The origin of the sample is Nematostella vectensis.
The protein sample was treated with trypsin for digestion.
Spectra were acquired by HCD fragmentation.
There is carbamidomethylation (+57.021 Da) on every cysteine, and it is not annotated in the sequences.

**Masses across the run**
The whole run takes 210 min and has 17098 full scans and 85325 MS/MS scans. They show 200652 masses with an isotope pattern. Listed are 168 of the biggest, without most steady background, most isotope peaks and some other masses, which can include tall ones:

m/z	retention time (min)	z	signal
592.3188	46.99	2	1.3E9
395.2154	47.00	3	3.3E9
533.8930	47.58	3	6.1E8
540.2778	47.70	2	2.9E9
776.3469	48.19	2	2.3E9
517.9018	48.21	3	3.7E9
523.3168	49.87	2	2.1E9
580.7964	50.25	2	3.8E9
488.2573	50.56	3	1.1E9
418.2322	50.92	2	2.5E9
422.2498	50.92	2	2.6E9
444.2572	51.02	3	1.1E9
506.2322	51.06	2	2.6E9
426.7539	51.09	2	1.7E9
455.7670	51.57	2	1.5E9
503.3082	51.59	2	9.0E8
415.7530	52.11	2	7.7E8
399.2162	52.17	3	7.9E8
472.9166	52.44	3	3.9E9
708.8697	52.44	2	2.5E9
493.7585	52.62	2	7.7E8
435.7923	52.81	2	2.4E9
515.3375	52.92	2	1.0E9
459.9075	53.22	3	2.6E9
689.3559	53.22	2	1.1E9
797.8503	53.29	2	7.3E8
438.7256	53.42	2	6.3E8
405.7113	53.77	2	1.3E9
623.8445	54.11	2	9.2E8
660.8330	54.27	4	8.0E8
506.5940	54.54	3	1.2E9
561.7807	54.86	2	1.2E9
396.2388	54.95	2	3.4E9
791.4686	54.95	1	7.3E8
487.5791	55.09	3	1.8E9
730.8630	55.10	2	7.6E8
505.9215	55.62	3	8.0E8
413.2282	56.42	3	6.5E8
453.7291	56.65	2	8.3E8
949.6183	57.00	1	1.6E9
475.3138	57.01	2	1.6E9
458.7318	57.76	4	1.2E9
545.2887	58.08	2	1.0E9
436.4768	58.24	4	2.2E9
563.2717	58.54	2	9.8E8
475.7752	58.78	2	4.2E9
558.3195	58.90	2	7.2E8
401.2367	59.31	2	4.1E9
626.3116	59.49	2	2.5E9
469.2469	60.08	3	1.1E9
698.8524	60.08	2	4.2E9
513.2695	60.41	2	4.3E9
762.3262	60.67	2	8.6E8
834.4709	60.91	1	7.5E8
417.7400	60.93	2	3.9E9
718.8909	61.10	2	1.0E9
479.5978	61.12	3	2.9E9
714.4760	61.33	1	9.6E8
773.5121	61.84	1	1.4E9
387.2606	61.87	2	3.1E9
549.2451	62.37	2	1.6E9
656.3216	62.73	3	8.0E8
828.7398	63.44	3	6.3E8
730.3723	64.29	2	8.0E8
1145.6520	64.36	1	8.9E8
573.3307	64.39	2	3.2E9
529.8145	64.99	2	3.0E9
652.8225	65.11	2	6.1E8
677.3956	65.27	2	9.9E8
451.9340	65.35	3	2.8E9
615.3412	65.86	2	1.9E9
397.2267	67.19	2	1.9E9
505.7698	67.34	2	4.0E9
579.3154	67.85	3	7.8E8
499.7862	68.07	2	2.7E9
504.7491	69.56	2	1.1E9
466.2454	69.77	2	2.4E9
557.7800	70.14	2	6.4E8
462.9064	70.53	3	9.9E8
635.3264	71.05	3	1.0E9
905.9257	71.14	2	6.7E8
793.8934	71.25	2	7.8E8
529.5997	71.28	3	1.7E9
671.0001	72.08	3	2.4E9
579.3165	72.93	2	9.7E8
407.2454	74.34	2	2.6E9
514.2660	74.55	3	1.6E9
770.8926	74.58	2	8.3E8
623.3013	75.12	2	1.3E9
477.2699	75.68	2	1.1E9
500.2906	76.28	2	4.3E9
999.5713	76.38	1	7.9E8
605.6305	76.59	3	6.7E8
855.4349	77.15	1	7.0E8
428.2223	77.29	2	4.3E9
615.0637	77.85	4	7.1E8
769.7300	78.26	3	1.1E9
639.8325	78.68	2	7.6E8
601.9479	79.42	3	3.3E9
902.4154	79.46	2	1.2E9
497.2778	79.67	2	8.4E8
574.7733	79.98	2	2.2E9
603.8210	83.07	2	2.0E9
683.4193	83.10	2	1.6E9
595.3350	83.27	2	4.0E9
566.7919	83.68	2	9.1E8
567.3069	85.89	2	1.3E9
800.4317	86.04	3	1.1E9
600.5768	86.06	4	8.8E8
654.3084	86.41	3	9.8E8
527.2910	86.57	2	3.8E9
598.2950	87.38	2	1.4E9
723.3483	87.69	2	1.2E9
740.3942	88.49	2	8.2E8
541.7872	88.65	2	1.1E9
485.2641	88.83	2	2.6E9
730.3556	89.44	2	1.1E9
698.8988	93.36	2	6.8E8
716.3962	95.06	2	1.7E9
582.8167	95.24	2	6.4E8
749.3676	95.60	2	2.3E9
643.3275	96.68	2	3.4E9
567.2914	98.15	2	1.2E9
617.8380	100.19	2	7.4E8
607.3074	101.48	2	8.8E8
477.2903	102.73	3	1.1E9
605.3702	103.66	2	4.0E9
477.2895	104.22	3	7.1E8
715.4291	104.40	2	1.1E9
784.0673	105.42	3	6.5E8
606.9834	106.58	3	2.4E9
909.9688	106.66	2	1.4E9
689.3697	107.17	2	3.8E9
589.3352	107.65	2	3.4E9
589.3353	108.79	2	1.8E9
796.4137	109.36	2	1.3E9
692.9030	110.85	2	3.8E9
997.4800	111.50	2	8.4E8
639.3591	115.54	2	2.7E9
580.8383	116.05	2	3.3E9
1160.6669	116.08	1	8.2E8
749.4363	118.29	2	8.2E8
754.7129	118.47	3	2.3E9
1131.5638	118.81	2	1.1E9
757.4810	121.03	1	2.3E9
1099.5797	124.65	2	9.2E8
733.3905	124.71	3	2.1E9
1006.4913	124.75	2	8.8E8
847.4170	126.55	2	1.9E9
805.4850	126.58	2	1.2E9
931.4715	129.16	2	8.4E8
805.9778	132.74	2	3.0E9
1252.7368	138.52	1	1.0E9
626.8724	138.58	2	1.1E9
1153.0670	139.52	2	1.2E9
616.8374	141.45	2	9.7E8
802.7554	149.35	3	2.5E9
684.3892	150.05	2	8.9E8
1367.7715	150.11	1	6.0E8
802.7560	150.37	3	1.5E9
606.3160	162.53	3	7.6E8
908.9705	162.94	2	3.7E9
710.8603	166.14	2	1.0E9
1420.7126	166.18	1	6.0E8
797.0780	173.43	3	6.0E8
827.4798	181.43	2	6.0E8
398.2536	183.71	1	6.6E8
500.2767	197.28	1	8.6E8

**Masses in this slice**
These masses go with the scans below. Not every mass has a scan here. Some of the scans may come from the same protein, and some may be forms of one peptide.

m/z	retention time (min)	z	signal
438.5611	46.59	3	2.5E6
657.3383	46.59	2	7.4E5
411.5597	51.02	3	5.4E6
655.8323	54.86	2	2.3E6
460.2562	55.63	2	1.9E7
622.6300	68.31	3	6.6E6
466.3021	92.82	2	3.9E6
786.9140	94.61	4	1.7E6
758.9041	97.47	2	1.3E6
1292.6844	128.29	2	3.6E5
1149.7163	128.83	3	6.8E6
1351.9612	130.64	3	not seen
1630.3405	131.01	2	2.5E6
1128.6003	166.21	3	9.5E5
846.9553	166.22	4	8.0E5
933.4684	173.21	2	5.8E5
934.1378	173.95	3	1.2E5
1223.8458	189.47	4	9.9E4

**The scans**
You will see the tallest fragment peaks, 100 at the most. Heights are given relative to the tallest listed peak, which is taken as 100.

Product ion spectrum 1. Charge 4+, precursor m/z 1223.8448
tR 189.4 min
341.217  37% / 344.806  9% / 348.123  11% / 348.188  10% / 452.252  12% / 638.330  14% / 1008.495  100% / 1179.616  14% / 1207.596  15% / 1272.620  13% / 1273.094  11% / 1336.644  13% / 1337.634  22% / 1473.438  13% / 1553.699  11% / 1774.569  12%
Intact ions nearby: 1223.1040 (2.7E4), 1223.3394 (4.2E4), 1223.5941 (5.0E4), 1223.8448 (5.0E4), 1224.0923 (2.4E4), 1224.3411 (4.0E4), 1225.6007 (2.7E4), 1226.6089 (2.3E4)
First choice: no peptide assigned

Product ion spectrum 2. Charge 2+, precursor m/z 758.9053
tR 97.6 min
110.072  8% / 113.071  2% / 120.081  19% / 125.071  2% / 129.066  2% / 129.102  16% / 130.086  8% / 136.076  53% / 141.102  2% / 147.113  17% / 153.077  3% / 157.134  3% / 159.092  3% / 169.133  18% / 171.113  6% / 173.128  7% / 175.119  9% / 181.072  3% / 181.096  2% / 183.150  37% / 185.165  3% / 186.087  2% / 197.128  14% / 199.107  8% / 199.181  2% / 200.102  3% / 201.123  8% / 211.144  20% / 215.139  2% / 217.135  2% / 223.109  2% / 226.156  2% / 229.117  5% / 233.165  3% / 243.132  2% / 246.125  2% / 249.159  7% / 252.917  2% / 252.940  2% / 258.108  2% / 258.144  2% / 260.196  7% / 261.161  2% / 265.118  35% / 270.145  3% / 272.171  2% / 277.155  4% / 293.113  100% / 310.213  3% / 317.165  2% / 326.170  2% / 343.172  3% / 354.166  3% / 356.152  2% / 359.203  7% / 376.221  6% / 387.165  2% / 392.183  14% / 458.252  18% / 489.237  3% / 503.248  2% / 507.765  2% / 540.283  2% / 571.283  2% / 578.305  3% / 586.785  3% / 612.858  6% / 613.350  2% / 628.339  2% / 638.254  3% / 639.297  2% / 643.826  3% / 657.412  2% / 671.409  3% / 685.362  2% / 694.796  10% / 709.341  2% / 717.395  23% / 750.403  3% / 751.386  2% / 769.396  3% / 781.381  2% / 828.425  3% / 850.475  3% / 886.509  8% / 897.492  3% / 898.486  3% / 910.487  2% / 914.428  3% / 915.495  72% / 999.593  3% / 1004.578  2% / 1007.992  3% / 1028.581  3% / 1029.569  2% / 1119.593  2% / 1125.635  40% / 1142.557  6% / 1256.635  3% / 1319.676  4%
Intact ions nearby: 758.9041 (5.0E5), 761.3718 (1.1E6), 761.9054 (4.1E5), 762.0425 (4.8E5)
First choice: YEVPIPTPMITQK, very high
Source protein: P-type domain-containing protein (NEMVEDRAFT_v1g165897, A7S392)
Assignments: 147.113 y1, 376.221 y3, 717.395 y6, 359.203 y6^2, 915.495 y8, 458.252 y8^2, 1028.581 y9, 1125.635 y10, 612.858 y11^2, 293.113 b2, 392.183 b3, 489.237 b4, 129.102 y1-H2O, 130.086 y1-NH3, 258.144 y2-NH3, 897.492 y8-H2O, 898.486 y8-NH3, 265.118 a2, 750.403 p-NH3^2, 169.133 int VP-CO, 171.113 int PT-CO, 181.096 int PT-H2O, 183.150 int PI-CO, 197.128 int VP, 199.107 int PT, 201.123 int EV-CO, 211.144 int PI, 215.139 int IT, 229.117 int EV, 310.213 int VPI, 326.170 int EVP, 540.283 int PTPMI, 136.076 imm. Y

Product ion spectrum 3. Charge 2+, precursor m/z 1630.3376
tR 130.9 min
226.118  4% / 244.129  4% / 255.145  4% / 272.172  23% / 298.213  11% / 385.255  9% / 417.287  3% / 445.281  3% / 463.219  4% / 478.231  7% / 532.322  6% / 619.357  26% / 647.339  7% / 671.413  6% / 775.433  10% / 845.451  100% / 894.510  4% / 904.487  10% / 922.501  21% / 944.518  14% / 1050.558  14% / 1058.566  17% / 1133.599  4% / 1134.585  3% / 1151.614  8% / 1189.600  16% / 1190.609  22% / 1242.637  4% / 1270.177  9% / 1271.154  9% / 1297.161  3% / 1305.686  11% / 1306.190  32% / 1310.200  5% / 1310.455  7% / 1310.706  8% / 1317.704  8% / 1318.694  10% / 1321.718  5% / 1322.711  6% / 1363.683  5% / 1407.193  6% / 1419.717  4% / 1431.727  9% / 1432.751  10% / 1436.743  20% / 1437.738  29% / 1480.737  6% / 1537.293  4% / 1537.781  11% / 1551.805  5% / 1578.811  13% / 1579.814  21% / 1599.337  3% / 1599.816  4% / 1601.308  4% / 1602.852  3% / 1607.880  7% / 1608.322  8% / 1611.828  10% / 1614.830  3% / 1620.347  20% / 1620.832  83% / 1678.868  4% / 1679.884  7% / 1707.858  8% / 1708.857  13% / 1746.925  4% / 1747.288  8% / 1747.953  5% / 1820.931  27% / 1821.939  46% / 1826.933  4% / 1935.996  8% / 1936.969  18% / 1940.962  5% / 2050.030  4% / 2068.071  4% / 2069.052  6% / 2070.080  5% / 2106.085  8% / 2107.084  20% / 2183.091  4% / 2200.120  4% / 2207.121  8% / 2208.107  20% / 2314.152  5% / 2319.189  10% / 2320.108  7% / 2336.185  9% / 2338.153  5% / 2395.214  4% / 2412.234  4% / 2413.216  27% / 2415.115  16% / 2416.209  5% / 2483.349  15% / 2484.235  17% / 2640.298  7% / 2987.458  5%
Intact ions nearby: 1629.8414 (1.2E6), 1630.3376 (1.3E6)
First choice: no confident match

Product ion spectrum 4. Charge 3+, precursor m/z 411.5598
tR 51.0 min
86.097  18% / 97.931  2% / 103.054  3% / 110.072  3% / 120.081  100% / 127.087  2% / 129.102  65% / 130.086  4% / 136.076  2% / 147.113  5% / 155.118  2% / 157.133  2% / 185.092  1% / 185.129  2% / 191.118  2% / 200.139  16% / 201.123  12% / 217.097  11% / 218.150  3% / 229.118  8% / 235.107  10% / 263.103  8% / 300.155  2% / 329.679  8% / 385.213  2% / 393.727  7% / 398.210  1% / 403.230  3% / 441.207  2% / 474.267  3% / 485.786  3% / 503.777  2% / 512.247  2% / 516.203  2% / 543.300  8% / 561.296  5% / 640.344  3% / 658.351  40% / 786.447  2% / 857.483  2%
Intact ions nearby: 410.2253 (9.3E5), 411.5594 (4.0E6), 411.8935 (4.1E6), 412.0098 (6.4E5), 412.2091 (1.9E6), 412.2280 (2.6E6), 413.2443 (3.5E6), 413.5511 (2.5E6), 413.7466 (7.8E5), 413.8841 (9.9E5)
First choice: FDLAKPSAGQAK, very high
Source protein: alpha-L-fucosidase (NEMVEDRAFT_v1g203311, A7RWS4)
Assignments: 147.113 y1, 218.150 y2, 403.230 y4, 474.267 y5, 561.296 y6, 658.351 y7, 329.679 y7^2, 786.447 y8, 393.727 y8^2, 857.483 y9, 485.786 y10^2, 543.300 y11^2, 263.103 b2, 129.102 y1-H2O, 130.086 y1-NH3, 200.139 y2-H2O, 201.123 y2-NH3, 640.344 y7-H2O, 385.213 y8-NH3^2, 235.107 a2, 157.133 int LA-CO, 185.092 int PS, 185.129 int LA, 229.118 int DL, 300.155 int DLA, 441.207 int PSAGQ, 512.247 int PSAGQA, 86.097 imm. L/I, 120.081 imm. F

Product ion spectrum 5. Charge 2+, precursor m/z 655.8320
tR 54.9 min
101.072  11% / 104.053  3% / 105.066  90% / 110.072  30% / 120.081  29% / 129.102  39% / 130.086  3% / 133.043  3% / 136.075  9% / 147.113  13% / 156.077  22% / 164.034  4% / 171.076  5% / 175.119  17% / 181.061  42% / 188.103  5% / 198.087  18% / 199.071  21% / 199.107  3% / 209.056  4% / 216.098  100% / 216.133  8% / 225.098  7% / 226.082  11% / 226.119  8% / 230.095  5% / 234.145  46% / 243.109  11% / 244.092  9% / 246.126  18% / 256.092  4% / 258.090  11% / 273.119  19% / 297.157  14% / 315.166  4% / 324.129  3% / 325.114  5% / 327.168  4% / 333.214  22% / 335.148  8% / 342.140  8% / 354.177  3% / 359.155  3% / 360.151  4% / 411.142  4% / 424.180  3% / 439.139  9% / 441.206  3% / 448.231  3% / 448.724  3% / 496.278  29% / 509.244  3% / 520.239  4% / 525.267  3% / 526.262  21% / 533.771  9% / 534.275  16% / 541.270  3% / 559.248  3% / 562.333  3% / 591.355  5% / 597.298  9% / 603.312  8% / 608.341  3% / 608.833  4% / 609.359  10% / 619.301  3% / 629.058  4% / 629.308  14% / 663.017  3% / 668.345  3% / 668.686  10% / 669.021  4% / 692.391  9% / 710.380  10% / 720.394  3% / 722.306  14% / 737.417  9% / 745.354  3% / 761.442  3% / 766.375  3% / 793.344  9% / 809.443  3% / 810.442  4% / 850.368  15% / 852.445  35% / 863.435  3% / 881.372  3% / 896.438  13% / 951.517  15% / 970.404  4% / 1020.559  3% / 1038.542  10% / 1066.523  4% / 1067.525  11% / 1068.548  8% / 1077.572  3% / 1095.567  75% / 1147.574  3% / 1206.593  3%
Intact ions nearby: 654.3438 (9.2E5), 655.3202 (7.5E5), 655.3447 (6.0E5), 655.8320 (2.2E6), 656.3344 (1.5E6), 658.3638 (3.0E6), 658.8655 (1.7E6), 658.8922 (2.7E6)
First choice: SQGSVDQIYVSK, very high
Source protein: VPS10 domain-containing protein (NEMVEDRAFT_v1g242499, A7S315)
Assignments: 147.113 y1, 234.145 y2, 333.214 y3, 496.278 y4, 609.359 y5, 737.417 y6, 852.445 y7, 951.517 y8, 1038.542 y9, 1095.567 y10, 216.098 b2, 273.119 b3, 360.151 b4, 129.102 y1-H2O, 130.086 y1-NH3, 216.133 y2-H2O, 591.355 y5-H2O, 720.394 y6-NH3, 1206.593 y11-NH3, 603.312 y11-H2O^2, 198.087 b2-H2O, 199.071 b2-NH3, 256.092 b3-NH3, 342.140 b4-H2O, 441.206 b5-H2O, 188.103 a2, 244.092 int DQ, 359.155 int GSVD, 520.239 int DQIY, 101.072 imm. Q, 136.075 imm. Y

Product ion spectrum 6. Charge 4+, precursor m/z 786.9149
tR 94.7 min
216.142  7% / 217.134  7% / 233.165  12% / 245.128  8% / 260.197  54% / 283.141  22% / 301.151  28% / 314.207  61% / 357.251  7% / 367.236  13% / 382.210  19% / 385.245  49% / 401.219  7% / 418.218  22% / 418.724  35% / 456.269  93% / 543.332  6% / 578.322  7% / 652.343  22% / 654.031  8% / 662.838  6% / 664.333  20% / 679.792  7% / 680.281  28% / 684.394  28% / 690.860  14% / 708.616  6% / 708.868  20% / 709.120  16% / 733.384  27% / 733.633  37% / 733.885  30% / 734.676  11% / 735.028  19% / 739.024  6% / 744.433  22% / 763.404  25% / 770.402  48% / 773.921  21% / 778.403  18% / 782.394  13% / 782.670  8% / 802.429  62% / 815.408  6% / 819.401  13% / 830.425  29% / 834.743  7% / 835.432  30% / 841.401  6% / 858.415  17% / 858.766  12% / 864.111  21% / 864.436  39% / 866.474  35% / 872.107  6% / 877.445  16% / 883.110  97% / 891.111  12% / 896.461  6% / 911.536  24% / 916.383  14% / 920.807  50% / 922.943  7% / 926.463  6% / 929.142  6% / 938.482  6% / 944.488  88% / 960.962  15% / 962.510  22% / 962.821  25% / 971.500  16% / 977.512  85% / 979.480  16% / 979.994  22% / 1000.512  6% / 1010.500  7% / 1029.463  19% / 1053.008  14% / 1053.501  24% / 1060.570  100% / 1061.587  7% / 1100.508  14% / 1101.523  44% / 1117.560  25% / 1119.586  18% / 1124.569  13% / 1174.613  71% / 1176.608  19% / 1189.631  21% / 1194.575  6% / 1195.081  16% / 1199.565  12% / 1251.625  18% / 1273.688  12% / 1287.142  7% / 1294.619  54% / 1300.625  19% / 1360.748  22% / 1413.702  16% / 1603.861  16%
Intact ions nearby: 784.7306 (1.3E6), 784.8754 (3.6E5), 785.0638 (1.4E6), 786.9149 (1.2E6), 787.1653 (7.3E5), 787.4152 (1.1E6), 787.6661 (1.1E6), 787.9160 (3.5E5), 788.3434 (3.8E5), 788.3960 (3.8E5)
First choice: TLVAIGTHDYDNIKGPFLYDARPPTEIK, very high
Source protein: Phenylalanine--tRNA ligase beta subunit (NEMVEDRAFT_v1g188942, A7SEN4)
Assignments: 260.197 y2, 684.394 y6, 911.536 y8, 456.269 y8^2, 1189.631 y10, 773.921 y13^2, 1603.861 y14, 802.429 y14^2, 866.474 y15^2, 1176.608 y20^2, 830.425 y21^3, 864.111 y22^3, 883.110 y23^3, 920.807 y24^3, 944.488 y25^3, 708.616 y25^4, 977.512 y26^3, 733.384 y26^4, 314.207 b3, 385.245 b4, 1300.625 b12, 1413.702 b13, 1117.560 b20^2, 1287.142 y22-NH3^2, 367.236 b4-H2O, 357.251 a4, 782.670 p-NH3^4, 217.134 int PF-CO, 245.128 int PF, 708.868 y25^4 13C, 709.120 y25^4 13C2, 733.633 y26^4 13C, 733.885 y26^4 13C2

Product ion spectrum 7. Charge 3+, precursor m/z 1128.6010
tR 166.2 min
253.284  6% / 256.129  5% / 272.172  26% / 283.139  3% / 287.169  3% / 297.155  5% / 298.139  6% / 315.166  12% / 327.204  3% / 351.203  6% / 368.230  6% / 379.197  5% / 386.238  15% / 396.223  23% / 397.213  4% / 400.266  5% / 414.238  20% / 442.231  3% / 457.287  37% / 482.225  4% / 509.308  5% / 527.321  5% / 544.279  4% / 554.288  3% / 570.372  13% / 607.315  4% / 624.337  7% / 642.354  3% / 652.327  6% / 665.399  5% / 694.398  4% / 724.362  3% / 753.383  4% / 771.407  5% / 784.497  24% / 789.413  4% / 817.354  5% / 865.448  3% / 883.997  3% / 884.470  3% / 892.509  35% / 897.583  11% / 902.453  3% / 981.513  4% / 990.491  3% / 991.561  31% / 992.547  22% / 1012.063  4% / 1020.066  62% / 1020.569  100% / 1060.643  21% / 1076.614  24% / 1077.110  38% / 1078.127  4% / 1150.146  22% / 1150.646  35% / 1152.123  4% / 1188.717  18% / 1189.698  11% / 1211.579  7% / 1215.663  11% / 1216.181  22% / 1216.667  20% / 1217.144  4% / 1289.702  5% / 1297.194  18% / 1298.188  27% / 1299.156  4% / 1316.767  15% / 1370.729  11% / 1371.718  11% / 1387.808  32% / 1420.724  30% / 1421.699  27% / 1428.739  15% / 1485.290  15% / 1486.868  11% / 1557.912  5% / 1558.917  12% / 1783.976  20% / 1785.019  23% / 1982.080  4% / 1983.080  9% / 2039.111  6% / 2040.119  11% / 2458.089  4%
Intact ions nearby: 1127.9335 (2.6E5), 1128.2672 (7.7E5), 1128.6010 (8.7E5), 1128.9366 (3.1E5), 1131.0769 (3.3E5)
First choice: SLGGVLDFYMFLGPTPEAVAQQYITLIGKPR picked at isotope +2, very high
Source protein: P-type domain-containing protein (NEMVEDRAFT_v1g165897, A7S392)
Assignments: 272.172 y2, 400.266 y3, 457.287 y4, 570.372 y5, 784.497 y7, 897.583 y8, 1060.643 y9, 1188.717 y10, 1316.767 y11, 1387.808 y12, 694.398 y12^2, 1486.868 y13, 1557.912 y14, 1783.976 y16, 892.509 y16^2, 1982.080 y18, 991.561 y18^2, 2039.111 y19, 1020.066 y19^2, 1076.614 y20^2, 1150.146 y21^2, 1215.663 y22^2, 1297.194 y23^2, 1370.729 y24^2, 315.166 b4, 414.238 b5, 527.321 b6, 642.354 b7, 789.413 b8, 883.997 y16-NH3^2, 297.155 b4-H2O, 396.223 b5-H2O, 509.308 b6-H2O, 624.337 b7-H2O, 771.407 b8-H2O, 287.169 a4, 386.238 a5, 256.129 int GPT, 298.139 int PEA, 327.204 int LGGV, 1020.569 y19^2 13C, 1077.110 y20^2 13C, 1150.646 y21^2 13C, 1558.917 y14 13C, 1983.080 y18 13C, 2040.119 y19 13C

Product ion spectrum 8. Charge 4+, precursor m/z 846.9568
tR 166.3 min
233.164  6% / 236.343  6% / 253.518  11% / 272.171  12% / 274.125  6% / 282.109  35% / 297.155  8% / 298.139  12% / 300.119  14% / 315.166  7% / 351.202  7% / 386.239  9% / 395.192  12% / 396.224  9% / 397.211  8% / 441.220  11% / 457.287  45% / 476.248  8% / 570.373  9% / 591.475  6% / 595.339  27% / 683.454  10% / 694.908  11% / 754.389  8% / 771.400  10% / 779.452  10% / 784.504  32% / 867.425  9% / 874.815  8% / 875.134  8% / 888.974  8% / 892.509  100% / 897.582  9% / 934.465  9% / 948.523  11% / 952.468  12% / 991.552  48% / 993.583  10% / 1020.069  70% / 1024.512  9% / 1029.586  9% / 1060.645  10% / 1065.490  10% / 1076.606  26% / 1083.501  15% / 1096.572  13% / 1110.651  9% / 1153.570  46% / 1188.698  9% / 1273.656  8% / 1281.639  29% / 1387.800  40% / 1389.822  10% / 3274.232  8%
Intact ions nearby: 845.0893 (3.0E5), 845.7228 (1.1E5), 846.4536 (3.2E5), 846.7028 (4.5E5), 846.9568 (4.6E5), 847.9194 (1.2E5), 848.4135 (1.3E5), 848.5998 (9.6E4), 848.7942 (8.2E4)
First choice: SLGGVLDFYMFLGPTPEAVAQQYITLIGKPR picked at isotope +3, very high
Source protein: P-type domain-containing protein (NEMVEDRAFT_v1g165897, A7S392)
Assignments: 272.171 y2, 457.287 y4, 570.373 y5, 683.454 y6, 784.504 y7, 897.582 y8, 1060.645 y9, 1188.698 y10, 1387.800 y12, 779.452 y14^2, 892.509 y16^2, 595.339 y16^3, 991.552 y18^2, 1020.069 y19^2, 1076.606 y20^2, 315.166 b4, 952.468 b9, 1083.501 b10, 297.155 b4-H2O, 396.224 b5-H2O, 771.400 b8-H2O, 934.465 b9-H2O, 1065.490 b10-H2O, 298.139 int PEA

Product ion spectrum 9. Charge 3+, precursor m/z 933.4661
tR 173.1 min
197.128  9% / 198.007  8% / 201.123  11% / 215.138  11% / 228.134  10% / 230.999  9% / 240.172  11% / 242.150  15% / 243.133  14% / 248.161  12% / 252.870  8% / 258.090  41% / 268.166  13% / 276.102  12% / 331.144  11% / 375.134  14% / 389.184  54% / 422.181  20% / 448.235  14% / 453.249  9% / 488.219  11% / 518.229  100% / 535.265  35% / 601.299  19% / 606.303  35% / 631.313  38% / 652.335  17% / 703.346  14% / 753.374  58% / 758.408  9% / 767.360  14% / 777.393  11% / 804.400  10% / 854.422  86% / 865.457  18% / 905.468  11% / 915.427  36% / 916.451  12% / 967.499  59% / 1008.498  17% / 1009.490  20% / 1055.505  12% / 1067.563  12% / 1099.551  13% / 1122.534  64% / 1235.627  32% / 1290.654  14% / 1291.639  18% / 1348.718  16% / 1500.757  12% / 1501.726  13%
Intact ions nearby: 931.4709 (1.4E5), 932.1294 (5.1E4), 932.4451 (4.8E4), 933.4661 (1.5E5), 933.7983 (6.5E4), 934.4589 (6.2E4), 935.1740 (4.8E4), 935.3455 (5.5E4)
First choice: VCDLLGQEIAQAGFTEVLTFALCSR, very high
Source protein: Phenylalanine--tRNA ligase beta subunit (NEMVEDRAFT_v1g188942, A7SEN4)
Assignments: 422.181 y3, 535.265 y4, 606.303 y5, 753.374 y6, 854.422 y7, 967.499 y8, 1500.757 y13, 375.134 b3, 488.219 b4, 601.299 b5, 915.427 b8, 1099.551 b10, 777.393 y14-H2O^2, 197.128 int LT-H2O, 215.138 int LT, 243.133 int EI

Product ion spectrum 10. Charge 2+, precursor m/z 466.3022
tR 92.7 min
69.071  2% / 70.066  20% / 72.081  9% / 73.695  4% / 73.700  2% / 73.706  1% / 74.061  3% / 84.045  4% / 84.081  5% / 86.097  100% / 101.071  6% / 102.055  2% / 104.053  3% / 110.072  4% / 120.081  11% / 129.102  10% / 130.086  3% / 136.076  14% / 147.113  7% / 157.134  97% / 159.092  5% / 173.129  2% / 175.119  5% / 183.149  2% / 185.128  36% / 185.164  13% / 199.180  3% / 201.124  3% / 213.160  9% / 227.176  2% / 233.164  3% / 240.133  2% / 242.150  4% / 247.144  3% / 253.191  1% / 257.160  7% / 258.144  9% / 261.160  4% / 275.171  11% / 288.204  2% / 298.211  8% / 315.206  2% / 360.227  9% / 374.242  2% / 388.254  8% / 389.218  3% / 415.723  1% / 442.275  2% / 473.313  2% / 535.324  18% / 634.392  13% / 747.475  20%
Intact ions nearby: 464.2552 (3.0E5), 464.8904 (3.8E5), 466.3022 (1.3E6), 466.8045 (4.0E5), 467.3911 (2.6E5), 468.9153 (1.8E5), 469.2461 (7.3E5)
First choice: AILVFLQK, very high
Source protein: Phenylalanine--tRNA ligase beta subunit (NEMVEDRAFT_v1g188942, A7SEN4)
Assignments: 147.113 y1, 275.171 y2, 388.254 y3, 535.324 y4, 634.392 y5, 747.475 y6, 374.242 y6^2, 185.128 b2, 298.211 b3, 129.102 y1-H2O, 130.086 y1-NH3, 257.160 y2-H2O, 258.144 y2-NH3, 157.134 a2, 185.164 int LV-CO, 199.180 int IL-CO, 213.160 int LV, 227.176 int IL, 233.164 int FL-CO, 242.150 int LQ, 247.144 int VF, 261.160 int FL, 360.227 int LVF, 389.218 int FLQ, 473.313 int ILVF, 72.081 imm. V, 84.045 imm. Q-NH3, 84.081 imm. K-NH3, 86.097 imm. L/I, 101.071 imm. Q, 120.081 imm. F

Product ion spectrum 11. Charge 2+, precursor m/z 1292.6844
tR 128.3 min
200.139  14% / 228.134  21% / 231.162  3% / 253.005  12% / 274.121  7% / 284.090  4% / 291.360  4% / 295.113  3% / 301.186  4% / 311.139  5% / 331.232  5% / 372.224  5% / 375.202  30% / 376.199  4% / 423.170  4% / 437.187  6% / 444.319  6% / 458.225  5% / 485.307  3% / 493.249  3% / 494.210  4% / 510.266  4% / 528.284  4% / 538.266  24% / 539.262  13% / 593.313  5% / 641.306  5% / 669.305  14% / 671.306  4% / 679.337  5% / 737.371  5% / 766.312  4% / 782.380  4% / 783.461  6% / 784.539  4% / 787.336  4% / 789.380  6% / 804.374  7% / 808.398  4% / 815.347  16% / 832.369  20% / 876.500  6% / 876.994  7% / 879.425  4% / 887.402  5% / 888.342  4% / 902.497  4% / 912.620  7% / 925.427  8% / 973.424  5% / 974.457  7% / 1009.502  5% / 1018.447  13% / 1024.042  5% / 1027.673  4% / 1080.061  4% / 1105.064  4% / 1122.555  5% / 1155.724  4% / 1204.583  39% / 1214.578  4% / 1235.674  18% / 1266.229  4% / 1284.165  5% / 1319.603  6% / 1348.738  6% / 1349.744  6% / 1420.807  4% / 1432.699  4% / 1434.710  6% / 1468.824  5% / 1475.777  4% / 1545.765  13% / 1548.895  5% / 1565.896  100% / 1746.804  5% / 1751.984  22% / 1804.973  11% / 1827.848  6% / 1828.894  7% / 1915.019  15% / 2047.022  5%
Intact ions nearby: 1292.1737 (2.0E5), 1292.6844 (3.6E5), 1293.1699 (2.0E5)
First choice: NIFYMYWPGNAAQDKNILLLAK picked at isotope +1, very high
Source protein: VPS10 domain-containing protein (NEMVEDRAFT_v1g242499, A7S315)
Assignments: 331.232 y3, 444.319 y4, 784.539 y7, 912.620 y8, 1155.724 y10, 1468.824 y14, 1565.896 y15, 783.461 y15^2, 1751.984 y16, 876.500 y16^2, 1915.019 y17, 1105.064 y19^2, 228.134 b2, 375.202 b3, 538.266 b4, 669.305 b5, 832.369 b6, 1018.447 b7, 1548.895 y15-NH3, 815.347 b6-NH3, 200.139 a2, 641.306 a5, 804.374 a6, 295.113 int YM, 311.139 int FY, 876.994 y16^2 13C

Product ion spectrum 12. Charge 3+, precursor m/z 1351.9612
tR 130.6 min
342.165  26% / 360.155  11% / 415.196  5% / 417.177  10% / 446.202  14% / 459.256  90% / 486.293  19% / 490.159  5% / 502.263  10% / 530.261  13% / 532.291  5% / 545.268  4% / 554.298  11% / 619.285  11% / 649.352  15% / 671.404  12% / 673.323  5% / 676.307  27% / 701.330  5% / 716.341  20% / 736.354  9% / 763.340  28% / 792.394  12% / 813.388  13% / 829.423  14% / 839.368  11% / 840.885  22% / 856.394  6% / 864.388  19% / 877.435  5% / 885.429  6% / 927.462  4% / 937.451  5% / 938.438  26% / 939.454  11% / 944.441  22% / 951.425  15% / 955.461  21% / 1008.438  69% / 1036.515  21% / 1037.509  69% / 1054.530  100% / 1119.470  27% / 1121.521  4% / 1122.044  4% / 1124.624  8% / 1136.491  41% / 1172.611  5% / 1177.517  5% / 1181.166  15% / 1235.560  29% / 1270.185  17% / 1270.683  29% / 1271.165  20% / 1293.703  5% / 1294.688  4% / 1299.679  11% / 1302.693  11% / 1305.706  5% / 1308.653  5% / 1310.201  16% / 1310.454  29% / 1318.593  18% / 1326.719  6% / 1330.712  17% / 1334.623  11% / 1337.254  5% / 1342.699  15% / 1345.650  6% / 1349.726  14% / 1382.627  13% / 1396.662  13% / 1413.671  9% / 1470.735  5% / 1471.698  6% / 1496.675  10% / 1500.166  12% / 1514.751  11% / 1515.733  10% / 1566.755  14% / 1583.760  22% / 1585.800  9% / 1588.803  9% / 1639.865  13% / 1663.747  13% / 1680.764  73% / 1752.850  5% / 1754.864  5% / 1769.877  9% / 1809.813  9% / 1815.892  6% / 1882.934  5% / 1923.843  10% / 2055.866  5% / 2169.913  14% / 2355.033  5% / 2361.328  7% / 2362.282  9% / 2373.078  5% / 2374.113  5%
First choice: QISQFHDVVPFDGLWIDMNEPSNFVQGSTSGCPNTK picked at isotope +2, high
Source protein: P-type domain-containing protein (NEMVEDRAFT_v1g165897, A7S392)
Assignments: 459.256 y4, 619.285 y5, 676.307 y6, 763.340 y7, 864.388 y8, 951.425 y9, 1008.438 y10, 1136.491 y11, 1235.560 y12, 1382.627 y13, 1496.675 y14, 1680.764 y16, 840.885 y16^2, 1809.813 y17, 1923.843 y18, 2169.913 y20, 856.394 b7, 955.461 b8, 1054.530 b9, 1413.671 b12, 792.394 b14^2, 1769.877 b15, 885.429 b15^2, 1882.934 b16, 1119.470 y11-NH3, 1663.747 y16-NH3, 839.368 b7-NH3, 937.451 b8-H2O, 938.438 b8-NH3, 1036.515 b9-H2O, 1037.509 b9-NH3, 1396.662 b12-NH3, 1566.755 b14-NH3, 1752.850 b15-NH3, 927.462 a8, 360.155 int PFD, 415.196 int WID, 417.177 int PFDG, 446.202 int PSNF, 490.159 int DMNE, 530.261 int PFDGL, 545.268 int PSNFV, 716.341 int PFDGLW

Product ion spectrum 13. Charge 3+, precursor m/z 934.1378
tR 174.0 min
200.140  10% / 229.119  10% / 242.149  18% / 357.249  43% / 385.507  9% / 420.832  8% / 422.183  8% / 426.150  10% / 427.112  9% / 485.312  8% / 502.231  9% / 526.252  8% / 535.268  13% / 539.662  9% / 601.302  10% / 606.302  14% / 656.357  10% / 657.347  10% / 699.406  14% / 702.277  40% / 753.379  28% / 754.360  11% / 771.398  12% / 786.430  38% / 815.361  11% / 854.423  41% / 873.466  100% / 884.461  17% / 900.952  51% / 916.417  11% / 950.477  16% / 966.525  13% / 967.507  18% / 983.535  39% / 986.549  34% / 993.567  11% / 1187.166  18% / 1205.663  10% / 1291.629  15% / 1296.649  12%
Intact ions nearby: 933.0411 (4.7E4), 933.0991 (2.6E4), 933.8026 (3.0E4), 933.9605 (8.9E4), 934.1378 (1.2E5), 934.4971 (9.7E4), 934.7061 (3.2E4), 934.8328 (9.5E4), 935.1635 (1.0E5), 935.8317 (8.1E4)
First choice: VCDLLGQEIAQAGFTEVLTFALCSR picked at isotope +2, high
Source protein: Phenylalanine--tRNA ligase beta subunit (NEMVEDRAFT_v1g188942, A7SEN4)
Assignments: 422.183 y3, 535.268 y4, 606.302 y5, 753.379 y6, 854.423 y7, 967.507 y8, 601.302 b5, 950.477 y8-NH3, 502.231 int CDLL

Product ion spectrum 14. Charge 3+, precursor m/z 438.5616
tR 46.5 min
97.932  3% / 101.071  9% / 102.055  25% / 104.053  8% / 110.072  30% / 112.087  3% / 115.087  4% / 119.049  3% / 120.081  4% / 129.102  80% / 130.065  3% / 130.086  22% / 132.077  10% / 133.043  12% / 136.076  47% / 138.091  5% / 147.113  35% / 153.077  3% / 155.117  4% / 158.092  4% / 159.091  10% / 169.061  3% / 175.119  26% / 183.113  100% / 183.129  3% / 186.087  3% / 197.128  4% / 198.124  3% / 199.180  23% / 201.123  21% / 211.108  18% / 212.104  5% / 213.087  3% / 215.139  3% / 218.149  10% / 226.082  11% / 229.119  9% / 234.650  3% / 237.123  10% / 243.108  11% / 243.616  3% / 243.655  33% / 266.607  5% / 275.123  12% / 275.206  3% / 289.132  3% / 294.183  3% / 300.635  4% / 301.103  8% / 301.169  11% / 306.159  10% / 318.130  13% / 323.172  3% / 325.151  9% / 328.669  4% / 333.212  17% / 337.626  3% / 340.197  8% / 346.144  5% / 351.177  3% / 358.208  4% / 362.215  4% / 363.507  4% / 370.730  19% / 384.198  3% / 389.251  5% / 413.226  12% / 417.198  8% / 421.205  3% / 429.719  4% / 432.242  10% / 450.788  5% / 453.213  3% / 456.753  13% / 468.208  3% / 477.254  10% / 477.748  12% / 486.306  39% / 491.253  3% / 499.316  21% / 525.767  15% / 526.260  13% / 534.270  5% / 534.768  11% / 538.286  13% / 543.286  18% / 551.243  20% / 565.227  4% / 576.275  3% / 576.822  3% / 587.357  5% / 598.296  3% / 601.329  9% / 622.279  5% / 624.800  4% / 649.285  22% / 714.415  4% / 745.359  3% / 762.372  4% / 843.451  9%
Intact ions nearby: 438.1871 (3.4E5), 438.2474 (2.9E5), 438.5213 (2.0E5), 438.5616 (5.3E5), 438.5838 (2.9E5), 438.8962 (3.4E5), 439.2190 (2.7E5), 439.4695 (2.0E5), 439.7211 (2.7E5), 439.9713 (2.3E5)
First choice: EVNQELDPNKK, very high
Source protein: Translocon-associated protein subunit gamma (NEMVEDRAFT_v1g243762, A7S9J2)
Assignments: 147.113 y1, 275.206 y2, 389.251 y3, 486.306 y4, 243.655 y4^2, 601.329 y5, 301.169 y5^2, 714.415 y6, 843.451 y7, 543.286 y9^2, 229.119 b2, 129.102 y1-H2O, 130.086 y1-NH3, 413.226 y7-H2O^2, 477.254 y8-H2O^2, 477.748 y8-NH3^2, 534.768 y9-NH3^2, 211.108 b2-H2O, 325.151 b3-H2O, 453.213 b4-H2O, 102.055 a1, 201.123 a2, 340.197 int PNK, 101.071 imm. Q

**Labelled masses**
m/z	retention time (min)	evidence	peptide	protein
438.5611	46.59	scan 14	EVNQELDPNKK	Translocon-associated protein subunit gamma (A7S9J2)
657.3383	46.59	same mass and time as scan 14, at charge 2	EVNQELDPNKK	Translocon-associated protein subunit gamma (A7S9J2)
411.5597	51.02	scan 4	FDLAKPSAGQAK	alpha-L-fucosidase (A7RWS4)
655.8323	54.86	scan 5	SQGSVDQIYVSK	VPS10 domain-containing protein (A7S315)
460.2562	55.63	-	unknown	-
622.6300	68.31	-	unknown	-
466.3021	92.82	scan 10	AILVFLQK	Phenylalanine--tRNA ligase beta subunit (A7SEN4)
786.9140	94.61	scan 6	TLVAIGTHDYDNIKGPFLYDARPPTEIK	Phenylalanine--tRNA ligase beta subunit (A7SEN4)
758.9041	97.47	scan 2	YEVPIPTPMITQK	P-type domain-containing protein (A7S392)
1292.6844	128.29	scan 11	NIFYMYWPGNAAQDKNILLLAK picked at isotope +1	VPS10 domain-containing protein (A7S315)
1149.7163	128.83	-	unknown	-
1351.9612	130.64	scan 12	QISQFHDVVPFDGLWIDMNEPSNFVQGSTSGCPNTK picked at isotope +2	P-type domain-containing protein (A7S392)
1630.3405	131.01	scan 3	unknown	-
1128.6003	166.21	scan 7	SLGGVLDFYMFLGPTPEAVAQQYITLIGKPR picked at isotope +2	P-type domain-containing protein (A7S392)
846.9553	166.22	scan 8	SLGGVLDFYMFLGPTPEAVAQQYITLIGKPR picked at isotope +3	P-type domain-containing protein (A7S392)
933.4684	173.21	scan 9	VCDLLGQEIAQAGFTEVLTFALCSR	Phenylalanine--tRNA ligase beta subunit (A7SEN4)
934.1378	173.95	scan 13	VCDLLGQEIAQAGFTEVLTFALCSR picked at isotope +2	Phenylalanine--tRNA ligase beta subunit (A7SEN4)
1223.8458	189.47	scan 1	unknown	-

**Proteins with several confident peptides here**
- Scans 2, 7, 8 and 12: 3 peptides of P-type domain-containing protein (NEMVEDRAFT_v1g165897, A7S392). These scans cover residues 115-127, 258-288 and 429-464 of its 796 residues.
- Scans 5 and 11: 2 peptides of VPS10 domain-containing protein (NEMVEDRAFT_v1g242499, A7S315). These scans cover residues 126-147 and 181-192 of its 743 residues.
- Scans 6, 9, 10 and 13: 3 peptides of Phenylalanine--tRNA ligase beta subunit (NEMVEDRAFT_v1g188942, A7SEN4). These scans cover residues 76-83, 148-175 and 389-413 of its 587 residues.